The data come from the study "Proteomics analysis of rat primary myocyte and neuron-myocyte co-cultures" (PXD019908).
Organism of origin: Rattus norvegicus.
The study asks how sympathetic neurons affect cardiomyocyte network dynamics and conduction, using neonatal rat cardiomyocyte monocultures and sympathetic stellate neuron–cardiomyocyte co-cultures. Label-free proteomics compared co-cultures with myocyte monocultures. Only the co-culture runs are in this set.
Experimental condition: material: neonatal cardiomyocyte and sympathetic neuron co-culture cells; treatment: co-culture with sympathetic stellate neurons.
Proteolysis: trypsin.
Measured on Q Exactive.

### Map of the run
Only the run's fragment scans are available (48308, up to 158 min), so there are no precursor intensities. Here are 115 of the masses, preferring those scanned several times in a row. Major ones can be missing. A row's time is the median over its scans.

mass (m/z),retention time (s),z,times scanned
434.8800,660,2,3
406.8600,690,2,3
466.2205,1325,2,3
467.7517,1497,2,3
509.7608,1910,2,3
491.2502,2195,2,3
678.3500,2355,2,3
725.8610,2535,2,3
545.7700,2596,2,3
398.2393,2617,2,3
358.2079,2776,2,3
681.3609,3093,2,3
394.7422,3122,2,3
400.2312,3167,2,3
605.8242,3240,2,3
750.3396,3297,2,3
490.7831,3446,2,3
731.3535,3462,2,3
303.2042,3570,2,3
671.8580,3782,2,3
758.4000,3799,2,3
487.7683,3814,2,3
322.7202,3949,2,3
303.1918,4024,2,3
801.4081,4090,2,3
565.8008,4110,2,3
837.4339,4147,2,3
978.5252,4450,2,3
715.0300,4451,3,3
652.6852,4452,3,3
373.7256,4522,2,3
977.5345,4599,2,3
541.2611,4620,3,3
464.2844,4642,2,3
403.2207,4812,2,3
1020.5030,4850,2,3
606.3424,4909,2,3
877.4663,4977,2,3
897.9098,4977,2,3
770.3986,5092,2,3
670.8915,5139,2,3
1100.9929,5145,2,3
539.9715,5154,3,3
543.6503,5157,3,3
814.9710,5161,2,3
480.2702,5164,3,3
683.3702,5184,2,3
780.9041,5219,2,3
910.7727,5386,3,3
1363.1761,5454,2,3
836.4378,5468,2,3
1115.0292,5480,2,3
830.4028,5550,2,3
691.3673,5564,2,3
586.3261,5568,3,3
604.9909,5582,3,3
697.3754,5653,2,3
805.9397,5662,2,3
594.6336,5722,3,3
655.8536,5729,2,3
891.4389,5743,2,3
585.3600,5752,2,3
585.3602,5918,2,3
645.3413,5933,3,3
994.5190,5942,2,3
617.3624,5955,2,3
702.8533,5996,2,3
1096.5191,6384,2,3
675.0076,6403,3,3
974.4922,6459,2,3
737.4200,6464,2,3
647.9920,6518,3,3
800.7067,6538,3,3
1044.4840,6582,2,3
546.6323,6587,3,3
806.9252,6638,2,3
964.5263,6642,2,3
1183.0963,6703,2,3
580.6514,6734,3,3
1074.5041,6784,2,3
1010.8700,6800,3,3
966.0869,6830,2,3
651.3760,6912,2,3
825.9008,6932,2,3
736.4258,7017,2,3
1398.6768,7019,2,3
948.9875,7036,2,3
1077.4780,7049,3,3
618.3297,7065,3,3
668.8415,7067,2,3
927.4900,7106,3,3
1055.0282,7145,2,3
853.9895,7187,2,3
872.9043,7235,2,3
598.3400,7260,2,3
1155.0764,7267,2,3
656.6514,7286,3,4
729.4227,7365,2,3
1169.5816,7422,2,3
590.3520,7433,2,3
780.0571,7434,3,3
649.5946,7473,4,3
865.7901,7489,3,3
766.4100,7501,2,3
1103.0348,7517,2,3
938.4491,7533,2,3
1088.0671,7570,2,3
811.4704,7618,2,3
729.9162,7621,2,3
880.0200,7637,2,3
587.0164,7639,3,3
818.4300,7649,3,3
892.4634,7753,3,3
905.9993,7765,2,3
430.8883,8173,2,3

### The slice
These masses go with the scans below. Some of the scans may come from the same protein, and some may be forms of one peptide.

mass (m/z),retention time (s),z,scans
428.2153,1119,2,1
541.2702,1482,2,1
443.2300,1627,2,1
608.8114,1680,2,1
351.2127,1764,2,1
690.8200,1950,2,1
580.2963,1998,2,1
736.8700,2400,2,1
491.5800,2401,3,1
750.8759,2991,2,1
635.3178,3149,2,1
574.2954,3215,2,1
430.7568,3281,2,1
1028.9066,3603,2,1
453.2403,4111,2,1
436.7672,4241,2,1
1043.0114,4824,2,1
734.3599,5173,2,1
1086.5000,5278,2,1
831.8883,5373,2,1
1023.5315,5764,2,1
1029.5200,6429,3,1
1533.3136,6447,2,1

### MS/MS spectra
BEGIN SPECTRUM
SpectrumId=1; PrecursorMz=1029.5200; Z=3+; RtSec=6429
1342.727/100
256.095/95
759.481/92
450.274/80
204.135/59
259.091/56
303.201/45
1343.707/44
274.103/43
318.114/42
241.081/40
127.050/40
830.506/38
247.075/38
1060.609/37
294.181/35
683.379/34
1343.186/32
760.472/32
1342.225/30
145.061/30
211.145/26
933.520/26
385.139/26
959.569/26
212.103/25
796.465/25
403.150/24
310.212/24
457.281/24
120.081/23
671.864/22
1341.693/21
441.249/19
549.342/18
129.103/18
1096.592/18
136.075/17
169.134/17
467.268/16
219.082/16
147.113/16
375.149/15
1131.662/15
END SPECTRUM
Peak identities: 147.113 [y1 +K], 204.135 [y2 +G], 303.201 [y3 +V], 450.274 [y4 +F], 549.342 [y5 +V], 759.481 [y7 +PL], 830.506 [y8 +A], 959.569 [y9 +E], 1060.609 [y10 +T], 1131.662 [y11 +A], 1342.727 [y13 +PN], 671.864 [y13^2+], 1342.225 [y25^2+], 145.061 [b2 +GS], 274.103 [b3 +E], 403.150 [b4 +E], 129.103 [y1-18], 127.050 [b2-18], 256.095 [b3-18], 385.139 [b4-18], 211.145 [internal PL], 212.103 [internal PN], 241.081 [internal EE-18], 259.091 [internal EE], 294.181 [internal PPV], 310.212 [internal PLV], 441.249 [internal PPVF], 457.281 [internal PVFL], 683.379 [internal PPVFLE], 120.081 [imm(F)], 136.075 [imm(Y)]
Candidate sequences:
- GSEEPPVFLEIHYTGSPNATEAPLVFVGK at M+1 [high]
- GSEEPPVFLEIHYTGSPN[Deamidated]ATEAPLVFVGK [very low]
Protein: Cytosol aminopeptidase (Lap3, Q68FS4)

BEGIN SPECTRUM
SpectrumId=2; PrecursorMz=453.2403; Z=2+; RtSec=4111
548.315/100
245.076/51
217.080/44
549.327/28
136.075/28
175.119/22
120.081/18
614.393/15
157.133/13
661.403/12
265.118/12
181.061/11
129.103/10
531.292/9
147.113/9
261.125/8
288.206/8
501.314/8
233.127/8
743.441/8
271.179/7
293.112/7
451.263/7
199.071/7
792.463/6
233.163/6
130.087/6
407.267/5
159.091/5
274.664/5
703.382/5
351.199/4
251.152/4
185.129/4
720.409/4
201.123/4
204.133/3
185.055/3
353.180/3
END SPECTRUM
Peak identities: 175.119 [y1 +R], 288.206 [y2 +L], 451.263 [y3 +Y], 548.315 [y4 +P], 274.664 [y4^2+], 661.403 [y5 +I], 245.076 [b2 +DE], 271.179 [y2-17], 531.292 [y4-17], 217.080 [a2], 233.127 [internal PY-28], 261.125 [internal PY], 136.075 [imm(Y)]
Candidate sequences:
- DEIPYLR [very high]
Protein: Cytosol aminopeptidase (Lap3, Q68FS4) (or a close relative)

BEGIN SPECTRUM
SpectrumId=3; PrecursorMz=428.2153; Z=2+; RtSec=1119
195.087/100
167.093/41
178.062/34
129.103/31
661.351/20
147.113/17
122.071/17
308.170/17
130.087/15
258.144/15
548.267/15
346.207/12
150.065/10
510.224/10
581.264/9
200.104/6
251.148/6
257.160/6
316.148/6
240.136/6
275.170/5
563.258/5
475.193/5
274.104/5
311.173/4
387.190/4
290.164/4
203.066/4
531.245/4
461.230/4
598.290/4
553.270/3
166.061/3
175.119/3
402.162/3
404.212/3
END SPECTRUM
Peak identities: 147.113 [y1 +K], 275.170 [y2 +Q], 346.207 [y3 +A], 461.230 [y4 +D], 548.267 [y5 +S], 661.351 [y6 +L], 195.087 [b2 +GH], 308.170 [b3 +L], 510.224 [b5 +SD], 581.264 [b6 +A], 129.103 [y1-18], 130.087 [y1-17], 257.160 [y2-18], 258.144 [y2-17], 531.245 [y5-17], 290.164 [b3-18], 563.258 [b6-18], 167.093 [a2], 553.270 [a6], 200.104 [internal AQ], 203.066 [internal SD], 251.148 [internal HL], 274.104 [internal SDA], 316.148 [internal LSD], 402.162 [internal SDAQ]
Candidate sequences:
- GHLSDAQK [high]
Protein: a variant or close relative of Titin (Ttn, A0A8I5ZUN3)

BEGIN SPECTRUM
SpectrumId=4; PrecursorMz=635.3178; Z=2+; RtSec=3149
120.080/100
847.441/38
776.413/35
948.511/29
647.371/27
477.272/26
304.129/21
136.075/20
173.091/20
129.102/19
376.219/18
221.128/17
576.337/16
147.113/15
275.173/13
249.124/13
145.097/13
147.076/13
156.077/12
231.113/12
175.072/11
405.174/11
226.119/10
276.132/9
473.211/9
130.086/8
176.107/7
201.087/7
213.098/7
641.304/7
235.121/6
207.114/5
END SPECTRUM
Peak identities: 147.113 [y1 +K], 275.173 [y3 +GA], 376.219 [y4 +T], 477.272 [y5 +T], 576.337 [y6 +V], 647.371 [y7 +A], 776.413 [y8 +E], 847.441 [y9 +A], 948.511 [y10 +T], 175.072 [b2 +SS], 129.102 [y1-18], 130.086 [y1-17], 304.129 [b3-18], 405.174 [b4-18], 147.076 [a2], 145.097 [internal TA-28], 173.091 [internal TA], 201.087 [internal AE], 221.128 [internal FT-28], 231.113 [internal FT-18], 249.124 [internal FT], 120.080 [imm(F)]
Candidate sequences:
- SSFTAEAVTTGAK [very high]
Protein: Titin (Ttn, A0A8I5ZUN3)

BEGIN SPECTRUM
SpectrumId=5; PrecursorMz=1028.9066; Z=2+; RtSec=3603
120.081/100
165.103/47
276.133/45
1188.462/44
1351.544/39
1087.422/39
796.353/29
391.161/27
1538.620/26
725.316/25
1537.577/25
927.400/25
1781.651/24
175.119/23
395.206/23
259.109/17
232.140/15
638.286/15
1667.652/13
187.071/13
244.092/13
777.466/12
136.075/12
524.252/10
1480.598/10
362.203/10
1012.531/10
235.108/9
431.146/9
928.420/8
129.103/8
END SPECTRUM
Peak identities: 175.119 [y1 +R], 232.140 [y2 +G], 395.206 [y3 +Y], 524.252 [y4 +E], 638.286 [y5 +N], 725.316 [y6 +S], 796.353 [y7 +A], 927.400 [y8 +M], 1087.422 [y9 +C[Carbamidomethyl]], 1188.462 [y10 +T], 1351.544 [y11 +Y], 1480.598 [y12 +E], 1537.577 [y13 +G], 1781.651 [y15 +DE], 276.133 [b2 +FQ], 391.161 [b3 +D], 259.109 [b2-17], 187.071 [internal EG], 244.092 [internal QD], 120.081 [imm(F)], 136.075 [imm(Y)]
Candidate sequences:
- FQDEGEYTC[Carbamidomethyl]MASNEYGR [very high]
Protein: a variant or close relative of Titin (Ttn, A0A8I5ZUN3)

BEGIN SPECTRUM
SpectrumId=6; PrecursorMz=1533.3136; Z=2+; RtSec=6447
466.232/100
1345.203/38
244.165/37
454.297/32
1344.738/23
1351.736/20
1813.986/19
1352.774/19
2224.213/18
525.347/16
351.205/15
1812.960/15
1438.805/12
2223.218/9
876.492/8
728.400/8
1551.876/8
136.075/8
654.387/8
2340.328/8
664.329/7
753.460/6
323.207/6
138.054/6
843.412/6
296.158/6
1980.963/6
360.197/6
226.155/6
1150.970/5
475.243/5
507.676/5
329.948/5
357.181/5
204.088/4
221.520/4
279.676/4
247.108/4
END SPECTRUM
Peak identities: 244.165 [y2 +PK], 454.297 [y4 +PL], 525.347 [y5 +A], 654.387 [y6 +E], 753.460 [y7 +V], 1351.736 [y13], 1438.805 [y14 +S], 1551.876 [y15 +L], 1812.960 [y18 +SSS], 2223.218 [y22], 1344.738 [y27^2+], 728.400 [b7], 843.412 [b8 +D], 226.155 [y2-18], 247.108 [b2-18], 360.197 [b3-18], 351.205 [internal PPGV], 466.232 [internal PPGVD], 136.075 [imm(Y)], 2224.213 [y22 isotope]
Candidate sequences:
- YTLPPGVDPTLVSSSLSPEGTLTVEAPLPK [high]
Protein: Heat shock protein beta-1 (Hspb1, P42930)

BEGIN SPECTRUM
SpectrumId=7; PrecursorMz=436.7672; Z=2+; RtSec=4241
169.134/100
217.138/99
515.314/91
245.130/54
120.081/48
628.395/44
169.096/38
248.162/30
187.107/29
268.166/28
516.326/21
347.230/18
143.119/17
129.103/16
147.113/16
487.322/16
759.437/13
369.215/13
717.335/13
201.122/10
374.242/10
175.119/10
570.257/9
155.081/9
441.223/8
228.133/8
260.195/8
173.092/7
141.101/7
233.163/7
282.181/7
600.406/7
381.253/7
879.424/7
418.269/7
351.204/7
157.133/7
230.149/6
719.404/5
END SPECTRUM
Peak identities: 147.113 [y1 +K], 248.162 [y2 +T], 347.230 [y3 +V], 418.269 [y4 +A], 515.314 [y5 +P], 628.395 [y6 +I], 759.437 [y7 +M], 245.130 [b2 +LM], 129.103 [y1-18], 230.149 [y2-18], 201.122 [y4-17^2+], 217.138 [a2], 141.101 [internal PA-28], 169.096 [internal PA], 268.166 [internal PAV], 282.181 [internal IPA], 369.215 [internal PAVT]
Candidate sequences:
- LMIPAVTK [very high]
Protein: a variant or close relative of Titin (Ttn, A0A8I5ZUN3)

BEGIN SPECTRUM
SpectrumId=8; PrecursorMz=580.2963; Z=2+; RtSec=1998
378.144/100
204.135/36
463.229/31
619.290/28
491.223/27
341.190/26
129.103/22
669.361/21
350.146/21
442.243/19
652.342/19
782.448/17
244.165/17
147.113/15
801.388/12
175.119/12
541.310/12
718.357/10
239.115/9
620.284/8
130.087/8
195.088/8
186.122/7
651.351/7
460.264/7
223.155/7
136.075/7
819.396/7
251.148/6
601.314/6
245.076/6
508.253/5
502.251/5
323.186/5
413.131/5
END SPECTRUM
Peak identities: 147.113 [y1 +K], 204.135 [y2 +G], 341.190 [y3 +H], 442.243 [y4 +T], 541.310 [y5 +V], 669.361 [y6 +Q], 782.448 [y7 +I], 460.264 [y8^2+ +H], 378.144 [b3 +[Gln->pyro-Glu]-QEH], 491.223 [b4 +I], 619.290 [b5 +Q], 718.357 [b6 +V], 819.396 [b7 +T], 129.103 [y1-18], 130.087 [y1-17], 186.122 [y2-18], 323.186 [y3-18], 651.351 [y6-18], 652.342 [y6-17], 801.388 [b7-18], 350.146 [a3], 463.229 [a4], 195.088 [internal HG], 239.115 [internal TH], 508.253 [internal EHIQ]
Candidate sequences:
- [Gln->pyro-Glu]-QEHIQVTHGK [very high]
Protein: a variant or close relative of Titin (Ttn, A0A8I5ZUN3)

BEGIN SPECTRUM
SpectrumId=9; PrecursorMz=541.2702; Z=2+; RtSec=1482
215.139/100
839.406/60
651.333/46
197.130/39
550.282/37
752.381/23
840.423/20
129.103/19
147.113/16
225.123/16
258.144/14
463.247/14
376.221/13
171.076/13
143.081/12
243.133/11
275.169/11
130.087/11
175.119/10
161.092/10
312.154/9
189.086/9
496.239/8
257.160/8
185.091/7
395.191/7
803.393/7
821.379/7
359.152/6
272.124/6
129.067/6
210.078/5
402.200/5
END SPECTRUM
Peak identities: 147.113 [y1 +K], 275.169 [y2 +Q], 376.221 [y3 +T], 463.247 [y4 +S], 550.282 [y5 +S], 651.333 [y6 +T], 752.381 [y7 +T], 839.406 [y8 +S], 243.133 [b2 +EL], 129.103 [y1-18], 130.087 [y1-17], 257.160 [y2-18], 258.144 [y2-17], 225.123 [b2-18], 312.154 [b3-18], 215.139 [a2], 161.092 [internal ST-28], 171.076 [internal ST-18], 189.086 [internal ST]
Candidate sequences:
- ELSTTSSTQK [very high]
Protein: Titin (Ttn, A0A8I5ZUN3)

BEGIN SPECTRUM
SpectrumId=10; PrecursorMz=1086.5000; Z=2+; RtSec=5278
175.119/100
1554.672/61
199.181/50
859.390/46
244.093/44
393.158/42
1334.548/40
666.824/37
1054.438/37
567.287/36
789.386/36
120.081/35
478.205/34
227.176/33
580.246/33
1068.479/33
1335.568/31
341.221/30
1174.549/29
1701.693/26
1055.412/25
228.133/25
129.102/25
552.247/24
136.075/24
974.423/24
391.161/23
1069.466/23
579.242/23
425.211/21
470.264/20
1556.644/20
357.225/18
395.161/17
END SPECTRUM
Peak identities: 175.119 [y1 +R], 425.211 [y3 +YS], 567.287 [y5 +AA], 859.390 [y7 +YE], 974.423 [y8 +D], 1174.549 [y10 +SL], 1334.548 [y11 +C[Carbamidomethyl]], 1554.672 [y13 +GY], 1701.693 [y14 +F], 227.176 [b2 +LI], 341.221 [b3 +N], 470.264 [b4 +E], 199.181 [a2], 228.133 [internal IN], 244.093 [internal NE], 391.161 [internal NEF], 120.081 [imm(F)], 136.075 [imm(Y)]
Candidate sequences:
- LINEFGYC[Carbamidomethyl]SLDYEAAYSR at M+1 [very high]
Protein: Titin (Ttn, A0A8I5ZUN3)

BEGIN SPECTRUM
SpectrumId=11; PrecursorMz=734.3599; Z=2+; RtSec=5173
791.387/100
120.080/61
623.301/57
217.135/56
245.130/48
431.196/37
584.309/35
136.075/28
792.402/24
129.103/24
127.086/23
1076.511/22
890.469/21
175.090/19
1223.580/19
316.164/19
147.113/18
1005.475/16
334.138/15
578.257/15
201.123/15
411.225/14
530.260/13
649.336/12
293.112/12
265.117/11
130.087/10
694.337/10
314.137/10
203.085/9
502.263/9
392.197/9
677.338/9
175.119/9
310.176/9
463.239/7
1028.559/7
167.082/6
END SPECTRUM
Peak identities: 147.113 [y1 +K], 310.176 [y2 +Y], 411.225 [y3 +T], 623.301 [y5 +PD], 694.337 [y6 +A], 791.387 [y7 +P], 890.469 [y8 +V], 1005.475 [y9 +D], 1076.511 [y10 +A], 1223.580 [y11 +F], 245.130 [b2 +FP], 392.197 [b3 +F], 463.239 [b4 +A], 578.257 [b5 +D], 677.338 [b6 +V], 129.103 [y1-18], 130.087 [y1-17], 530.260 [y10-17^2+], 217.135 [a2], 649.336 [a6], 265.117 [internal TY], 316.164 [internal PFA], 334.138 [internal FAD], 120.080 [imm(F)], 136.075 [imm(Y)]
Candidate sequences:
- FPFADVPAPDTYK [very high]
Protein: Titin (Ttn, A0A8I5ZUN3)

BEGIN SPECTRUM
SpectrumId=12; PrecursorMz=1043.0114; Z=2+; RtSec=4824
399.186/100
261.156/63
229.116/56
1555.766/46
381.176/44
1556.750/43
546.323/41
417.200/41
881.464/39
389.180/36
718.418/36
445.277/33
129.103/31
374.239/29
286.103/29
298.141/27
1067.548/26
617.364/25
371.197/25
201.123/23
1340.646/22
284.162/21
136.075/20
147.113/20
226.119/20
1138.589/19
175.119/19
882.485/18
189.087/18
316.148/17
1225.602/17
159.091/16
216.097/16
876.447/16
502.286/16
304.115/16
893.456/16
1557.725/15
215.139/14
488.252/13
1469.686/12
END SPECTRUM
Peak identities: 147.113 [y1 +K], 261.156 [y2 +N], 374.239 [y3 +I], 445.277 [y4 +A], 546.323 [y5 +T], 617.364 [y6 +A], 718.418 [y7 +T], 881.464 [y8 +Y], 1067.548 [y9 +W], 1138.589 [y10 +A], 1225.602 [y11 +S], 1340.646 [y12 +D], 1555.766 [y14 +SQ], 229.116 [b2 +ID], 316.148 [b3 +S], 417.200 [b4 +T], 129.103 [y1-18], 876.447 [y16-18^2+], 298.141 [b3-18], 399.186 [b4-18], 201.123 [a2], 189.087 [internal ST], 215.139 [internal TI], 216.097 [internal SQ], 286.103 [internal DST-18], 304.115 [internal DST], 136.075 [imm(Y)], 159.091 [imm(W)]
Candidate sequences:
- IDSTISQDSAWYTATAINK [very high]
Protein: Titin (Ttn, A0A8I5ZUN3)

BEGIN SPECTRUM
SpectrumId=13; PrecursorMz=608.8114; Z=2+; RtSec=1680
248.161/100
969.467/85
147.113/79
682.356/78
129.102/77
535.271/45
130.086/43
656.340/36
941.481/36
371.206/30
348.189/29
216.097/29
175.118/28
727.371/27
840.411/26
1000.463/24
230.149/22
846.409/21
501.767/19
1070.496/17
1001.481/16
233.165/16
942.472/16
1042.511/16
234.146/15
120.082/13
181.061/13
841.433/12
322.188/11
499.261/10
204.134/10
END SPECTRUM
Peak identities: 147.113 [y1 +K], 248.161 [y2 +T], 535.271 [y5 +TGE], 846.409 [y8 +PVD], 501.767 [y9^2+ +R], 371.206 [b3 +VDR], 682.356 [b6 +PVD], 840.411 [b8 +TG], 969.467 [b9 +E], 1070.496 [b10 +T], 129.102 [y1-18], 130.086 [y1-17], 230.149 [y2-18], 1042.511 [a10]
Candidate sequences:
- VDRPVDTGETK [very high]
Protein: Titin (Ttn, A0A8I5ZUN3)

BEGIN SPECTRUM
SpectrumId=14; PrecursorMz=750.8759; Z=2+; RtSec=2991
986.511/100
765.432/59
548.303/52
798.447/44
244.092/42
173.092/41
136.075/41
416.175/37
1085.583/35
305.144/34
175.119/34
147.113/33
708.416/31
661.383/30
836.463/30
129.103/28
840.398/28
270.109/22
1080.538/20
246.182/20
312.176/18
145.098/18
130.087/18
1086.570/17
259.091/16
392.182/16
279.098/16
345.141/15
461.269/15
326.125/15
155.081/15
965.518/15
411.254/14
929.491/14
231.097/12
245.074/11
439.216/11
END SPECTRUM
Peak identities: 147.113 [y1 +K], 246.182 [y2 +V], 461.269 [y4 +SQ], 548.303 [y5 +S], 661.383 [y6 +I], 798.447 [y7 +H], 929.491 [y8 +M], 986.511 [y9 +G], 1085.583 [y10 +V], 173.092 [b2 +AT], 416.175 [b4 +DQ], 129.103 [y1-18], 130.087 [y1-17], 155.081 [b2-18], 270.109 [b3-18], 145.098 [a2], 244.092 [internal DQ], 345.141 [internal TDQ]
Candidate sequences:
- ATDQVGMHISSQVK [very high]
Protein: Titin (Ttn, A0A8I5ZUN3)

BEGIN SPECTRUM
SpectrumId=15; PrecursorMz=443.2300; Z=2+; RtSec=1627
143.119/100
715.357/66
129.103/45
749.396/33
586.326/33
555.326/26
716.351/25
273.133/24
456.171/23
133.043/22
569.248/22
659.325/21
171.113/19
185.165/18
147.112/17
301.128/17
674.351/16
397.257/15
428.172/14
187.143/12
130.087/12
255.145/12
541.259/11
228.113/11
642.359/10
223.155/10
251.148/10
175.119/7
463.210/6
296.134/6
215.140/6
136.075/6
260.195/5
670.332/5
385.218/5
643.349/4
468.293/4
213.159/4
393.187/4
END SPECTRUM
Peak identities: 147.112 [y1 +K], 260.195 [y2 +L], 397.257 [y3 +H], 468.293 [y4 +A], 555.326 [y5 +S], 715.357 [y6 +C[Carbamidomethyl]], 171.113 [b2 +AV], 129.103 [y1-18], 130.087 [y1-17], 143.119 [a2], 296.134 [internal SAH], 133.043 [imm(C(cam))]
Candidate sequences:
- AVC[Carbamidomethyl]SAHLK [high]
Protein: a variant or close relative of Titin (Ttn, A0A8I5ZUN3)

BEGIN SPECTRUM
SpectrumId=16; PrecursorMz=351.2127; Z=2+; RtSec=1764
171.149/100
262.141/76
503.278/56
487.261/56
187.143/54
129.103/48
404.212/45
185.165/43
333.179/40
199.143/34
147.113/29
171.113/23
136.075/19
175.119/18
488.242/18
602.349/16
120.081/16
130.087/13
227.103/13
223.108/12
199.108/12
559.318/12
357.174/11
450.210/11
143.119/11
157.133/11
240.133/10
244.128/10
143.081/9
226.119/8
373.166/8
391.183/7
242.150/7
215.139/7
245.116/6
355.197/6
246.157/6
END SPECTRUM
Peak identities: 147.113 [y1 +K], 262.141 [y2 +D], 333.179 [y3 +A], 404.212 [y4 +A], 503.278 [y5 +V], 602.349 [y6 +V], 199.143 [b2 +VV], 129.103 [y1-18], 130.087 [y1-17], 244.128 [y2-18], 245.116 [y2-17], 171.149 [a2], 143.081 [internal AA], 143.119 [internal VA-28], 171.113 [internal VA], 242.150 [internal VAA], 357.174 [internal VAAD]
Candidate sequences:
- VVVAADK [very high]
Protein: Titin (Ttn, A0A8I5ZUN3)

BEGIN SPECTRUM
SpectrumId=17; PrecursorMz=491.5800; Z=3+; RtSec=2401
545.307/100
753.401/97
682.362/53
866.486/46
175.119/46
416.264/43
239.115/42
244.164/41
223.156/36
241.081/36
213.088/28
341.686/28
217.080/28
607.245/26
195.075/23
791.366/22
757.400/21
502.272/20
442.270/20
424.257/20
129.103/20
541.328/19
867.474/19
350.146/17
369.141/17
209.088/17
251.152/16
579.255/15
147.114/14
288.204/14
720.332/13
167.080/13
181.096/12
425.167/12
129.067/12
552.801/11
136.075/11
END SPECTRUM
Peak identities: 175.119 [y1 +R], 288.204 [y2 +I], 416.264 [y3 +Q], 545.307 [y4 +E], 682.362 [y5 +H], 341.686 [y5^2+], 753.401 [y6 +A], 866.486 [y7 +I], 502.272 [y8^2+ +H], 552.801 [y9^2+ +T], 241.081 [b2 +[Gln->pyro-Glu]-QE], 369.141 [b3 +Q], 607.245 [b5 +TH], 720.332 [b6 +I], 791.366 [b7 +A], 213.088 [a2], 579.255 [a5], 223.156 [internal HI-28], 239.115 [internal TH], 251.152 [internal HI]
Candidate sequences:
- [Gln->pyro-Glu]-QEQTHIAHEQIR [very high]
Protein: Titin (Ttn, A0A8I5ZUN3)

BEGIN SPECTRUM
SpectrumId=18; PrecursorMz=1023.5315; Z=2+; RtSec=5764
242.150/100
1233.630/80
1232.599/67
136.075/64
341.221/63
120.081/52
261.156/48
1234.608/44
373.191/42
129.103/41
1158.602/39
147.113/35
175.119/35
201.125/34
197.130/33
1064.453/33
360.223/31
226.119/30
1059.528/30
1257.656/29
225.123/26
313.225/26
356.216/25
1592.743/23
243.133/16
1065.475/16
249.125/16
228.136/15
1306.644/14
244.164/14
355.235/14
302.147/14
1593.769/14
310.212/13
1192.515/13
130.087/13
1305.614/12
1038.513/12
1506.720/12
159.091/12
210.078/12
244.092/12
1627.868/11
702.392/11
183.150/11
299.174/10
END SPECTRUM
Peak identities: 147.113 [y1 +K], 261.156 [y2 +N], 360.223 [y3 +V], 702.392 [y6 +QDV], 1064.453 [y9 +SC[Carbamidomethyl]D], 1192.515 [y10 +Q], 1305.614 [y11 +L], 1592.743 [y14 +SSL], 242.150 [b3 +GAI], 341.221 [b4 +V], 129.103 [y1-18], 130.087 [y1-17], 313.225 [a4], 355.235 [internal LLQ]
Candidate sequences:
- GAIVLSSLLQSC[Carbamidomethyl]DQDVVNK [very high]
Protein: Pumilio homolog 3 (Pum3, Q562C7)

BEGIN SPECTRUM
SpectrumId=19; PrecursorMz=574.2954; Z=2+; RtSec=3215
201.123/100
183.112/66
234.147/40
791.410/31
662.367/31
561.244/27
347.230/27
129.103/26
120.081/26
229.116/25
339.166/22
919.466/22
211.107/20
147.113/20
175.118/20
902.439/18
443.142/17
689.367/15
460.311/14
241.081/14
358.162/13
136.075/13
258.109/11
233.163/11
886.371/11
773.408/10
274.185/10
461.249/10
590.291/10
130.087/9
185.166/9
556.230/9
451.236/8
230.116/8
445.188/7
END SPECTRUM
Peak identities: 147.113 [y1 +K], 234.147 [y2 +S], 347.230 [y3 +L], 460.311 [y4 +L], 662.367 [y6 +SD], 791.410 [y7 +E], 919.466 [y8 +Q], 229.116 [b2 +EV], 129.103 [y1-18], 130.087 [y1-17], 773.408 [y7-18], 902.439 [y8-17], 451.236 [y8-18^2+], 211.107 [b2-18], 339.166 [b3-18], 556.230 [b5-17], 201.123 [a2], 258.109 [internal QE], 445.188 [internal ESDL]
Candidate sequences:
- EVQESDLLSK [very high]
Protein: a variant or close relative of Titin (Ttn, A0A8I5ZUN3)

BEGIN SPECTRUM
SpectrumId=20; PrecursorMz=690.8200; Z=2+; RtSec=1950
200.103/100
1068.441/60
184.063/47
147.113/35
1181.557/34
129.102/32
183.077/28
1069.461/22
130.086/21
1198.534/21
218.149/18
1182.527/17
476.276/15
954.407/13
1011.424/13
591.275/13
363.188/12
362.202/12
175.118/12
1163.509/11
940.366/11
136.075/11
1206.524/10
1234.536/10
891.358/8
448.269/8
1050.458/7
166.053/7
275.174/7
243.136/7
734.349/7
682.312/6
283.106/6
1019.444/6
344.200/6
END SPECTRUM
Peak identities: 147.113 [y1 +K], 218.149 [y2 +A], 275.174 [y3 +G], 362.202 [y4 +S], 954.407 [y9], 1011.424 [y10 +G], 1068.441 [y11 +G], 1181.557 [y12 +I], 591.275 [y12^2+], 200.103 [b2 +AQ], 1019.444 [b10], 1163.509 [b12 +SG], 1234.536 [b13 +A], 129.102 [y1-18], 130.086 [y1-17], 344.200 [y4-18], 1050.458 [y11-18], 183.077 [b2-17], 682.312 [precursor-17^2+]
Candidate sequences:
- AQIGGPESEQSGAK with a sodium ion in place of a proton (+21.982 Da); the site is not settled [high]
Protein: Heat shock protein beta-1 (Hspb1, P42930)

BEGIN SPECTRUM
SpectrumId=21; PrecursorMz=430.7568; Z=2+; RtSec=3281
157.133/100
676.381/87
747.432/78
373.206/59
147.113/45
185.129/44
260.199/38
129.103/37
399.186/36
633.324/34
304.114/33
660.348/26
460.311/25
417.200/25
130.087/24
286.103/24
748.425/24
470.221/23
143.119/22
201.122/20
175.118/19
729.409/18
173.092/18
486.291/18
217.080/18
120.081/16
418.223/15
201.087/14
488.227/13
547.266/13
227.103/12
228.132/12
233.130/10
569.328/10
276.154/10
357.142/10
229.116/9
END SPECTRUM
Peak identities: 147.113 [y1 +K], 276.154 [y2 +E], 676.381 [y6], 747.432 [y7 +A], 185.129 [b2 +LA], 373.206 [b4 +TS], 486.291 [b5 +L], 129.103 [y1-18], 130.087 [y1-17], 729.409 [y7-18], 157.133 [a2], 173.092 [internal AT], 201.122 [internal SL], 229.116 [internal VE]
Candidate sequences:
- LATSLVEK [very high]
Protein: TBC1 domain family member 20 (Tbc1d20, F7EVY6)

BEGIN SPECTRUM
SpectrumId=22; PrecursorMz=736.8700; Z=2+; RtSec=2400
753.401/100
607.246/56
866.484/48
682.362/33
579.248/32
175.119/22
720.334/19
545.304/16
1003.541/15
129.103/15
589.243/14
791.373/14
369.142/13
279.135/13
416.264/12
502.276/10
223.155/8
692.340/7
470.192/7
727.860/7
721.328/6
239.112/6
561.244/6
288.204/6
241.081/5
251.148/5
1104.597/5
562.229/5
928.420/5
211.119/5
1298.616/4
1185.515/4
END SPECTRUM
The same neutral mass as scan 17, in a different charge state and at about the same time. The peaks in common include scan 17's y1, y2, y3, y4, y5, y6, y7 and y8^2+.
Peak identities: 175.119 [y1 +R], 288.204 [y2 +I], 416.264 [y3 +Q], 545.304 [y4 +E], 682.362 [y5 +H], 753.401 [y6 +A], 866.484 [y7 +I], 1003.541 [y8 +H], 502.276 [y8^2+], 1104.597 [y9 +T], 241.081 [b2 +[Gln->pyro-Glu]-QE], 369.142 [b3 +Q], 470.192 [b4 +T], 607.246 [b5 +H], 720.334 [b6 +I], 791.373 [b7 +A], 928.420 [b8 +H], 1185.515 [b10 +EQ], 1298.616 [b11 +I], 589.243 [b5-18], 692.340 [a6], 727.860 [precursor-18^2+], 211.119 [internal TH-28], 223.155 [internal HI-28], 239.112 [internal TH], 251.148 [internal HI]
Candidate sequences:
- [Gln->pyro-Glu]-QEQTHIAHEQIR [high]
Protein: Titin (Ttn, A0A8I5ZUN3)

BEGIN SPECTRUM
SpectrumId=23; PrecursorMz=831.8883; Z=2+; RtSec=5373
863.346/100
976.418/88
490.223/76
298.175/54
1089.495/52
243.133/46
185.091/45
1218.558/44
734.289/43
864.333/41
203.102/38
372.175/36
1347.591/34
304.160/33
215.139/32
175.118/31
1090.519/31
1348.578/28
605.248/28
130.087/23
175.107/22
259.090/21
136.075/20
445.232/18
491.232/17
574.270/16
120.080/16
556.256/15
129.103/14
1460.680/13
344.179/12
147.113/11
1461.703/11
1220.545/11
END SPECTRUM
Peak identities: 175.118 [y1 +R], 304.160 [y2 +E], 490.223 [y4 +GE], 605.248 [y5 +D], 734.289 [y6 +E], 863.346 [y7 +E], 976.418 [y8 +L], 1089.495 [y9 +L], 1218.558 [y10 +E], 1347.591 [y11 +E], 1460.680 [y12 +L], 203.102 [b2 +TT], 445.232 [b4 +LE], 574.270 [b5 +E], 185.091 [b2-18], 298.175 [b3-18], 556.256 [b5-18], 175.107 [a2], 215.139 [internal TL], 243.133 [internal LE], 259.090 [internal EE], 344.179 [internal TLE], 372.175 [internal LEE]
Candidate sequences:
- TTLEELLEEDGEER [very high]
Protein: Titin (Ttn, A0A8I5ZUN3)

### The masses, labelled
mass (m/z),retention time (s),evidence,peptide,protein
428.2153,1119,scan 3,GHLSDAQK,a variant or close relative of Ttn
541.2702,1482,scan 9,ELSTTSSTQK,Ttn
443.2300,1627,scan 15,AVC[Carbamidomethyl]SAHLK,a variant or close relative of Ttn
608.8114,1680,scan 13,VDRPVDTGETK,Ttn
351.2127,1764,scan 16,VVVAADK,Ttn
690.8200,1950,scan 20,"AQIGGPESEQSGAK plus a sodium ion in place of a proton (+21.982 Da), site not determined",Hspb1
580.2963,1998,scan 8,[Gln->pyro-Glu]-QEHIQVTHGK,a variant or close relative of Ttn
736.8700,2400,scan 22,[Gln->pyro-Glu]-QEQTHIAHEQIR,Ttn
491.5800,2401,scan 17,[Gln->pyro-Glu]-QEQTHIAHEQIR,Ttn
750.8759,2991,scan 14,ATDQVGMHISSQVK,Ttn
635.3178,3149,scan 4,SSFTAEAVTTGAK,Ttn
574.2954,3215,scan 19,EVQESDLLSK,a variant or close relative of Ttn
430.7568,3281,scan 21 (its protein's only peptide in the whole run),LATSLVEK,Tbc1d20 (rests on one peptide)
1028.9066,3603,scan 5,FQDEGEYTC[Carbamidomethyl]MASNEYGR,a variant or close relative of Ttn
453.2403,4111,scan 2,DEIPYLR,Lap3 (or a close relative)
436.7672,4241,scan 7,LMIPAVTK,a variant or close relative of Ttn
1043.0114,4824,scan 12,IDSTISQDSAWYTATAINK,Ttn
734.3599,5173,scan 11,FPFADVPAPDTYK,Ttn
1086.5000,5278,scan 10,LINEFGYC[Carbamidomethyl]SLDYEAAYSR at M+1,Ttn
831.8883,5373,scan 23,TTLEELLEEDGEER,Ttn
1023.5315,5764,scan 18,GAIVLSSLLQSC[Carbamidomethyl]DQDVVNK,Pum3
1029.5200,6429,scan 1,GSEEPPVFLEIHYTGSPNATEAPLVFVGK at M+1,Lap3
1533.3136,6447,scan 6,YTLPPGVDPTLVSSSLSPEGTLTVEAPLPK,Hspb1

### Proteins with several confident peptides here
- Scans 1 and 2: 2 peptides of Cytosol aminopeptidase (Lap3, Q68FS4). These scans cover residues 254-282 and 490-496 of its 519 residues. 1 of the peptides could also come from a close relative.
- Scans 3, 4, 5, 7, 8, 9, 10, 11, 12, 13, 14, 15, 16, 17, 19, 22 and 23: 16 peptides of Titin (Ttn, A0A8I5ZUN3) or of its close relatives.
- Scans 6 and 20: 2 peptides of Heat shock protein beta-1 (Hspb1, P42930). These scans cover residues 146-175 and 193-206 of its 206 residues.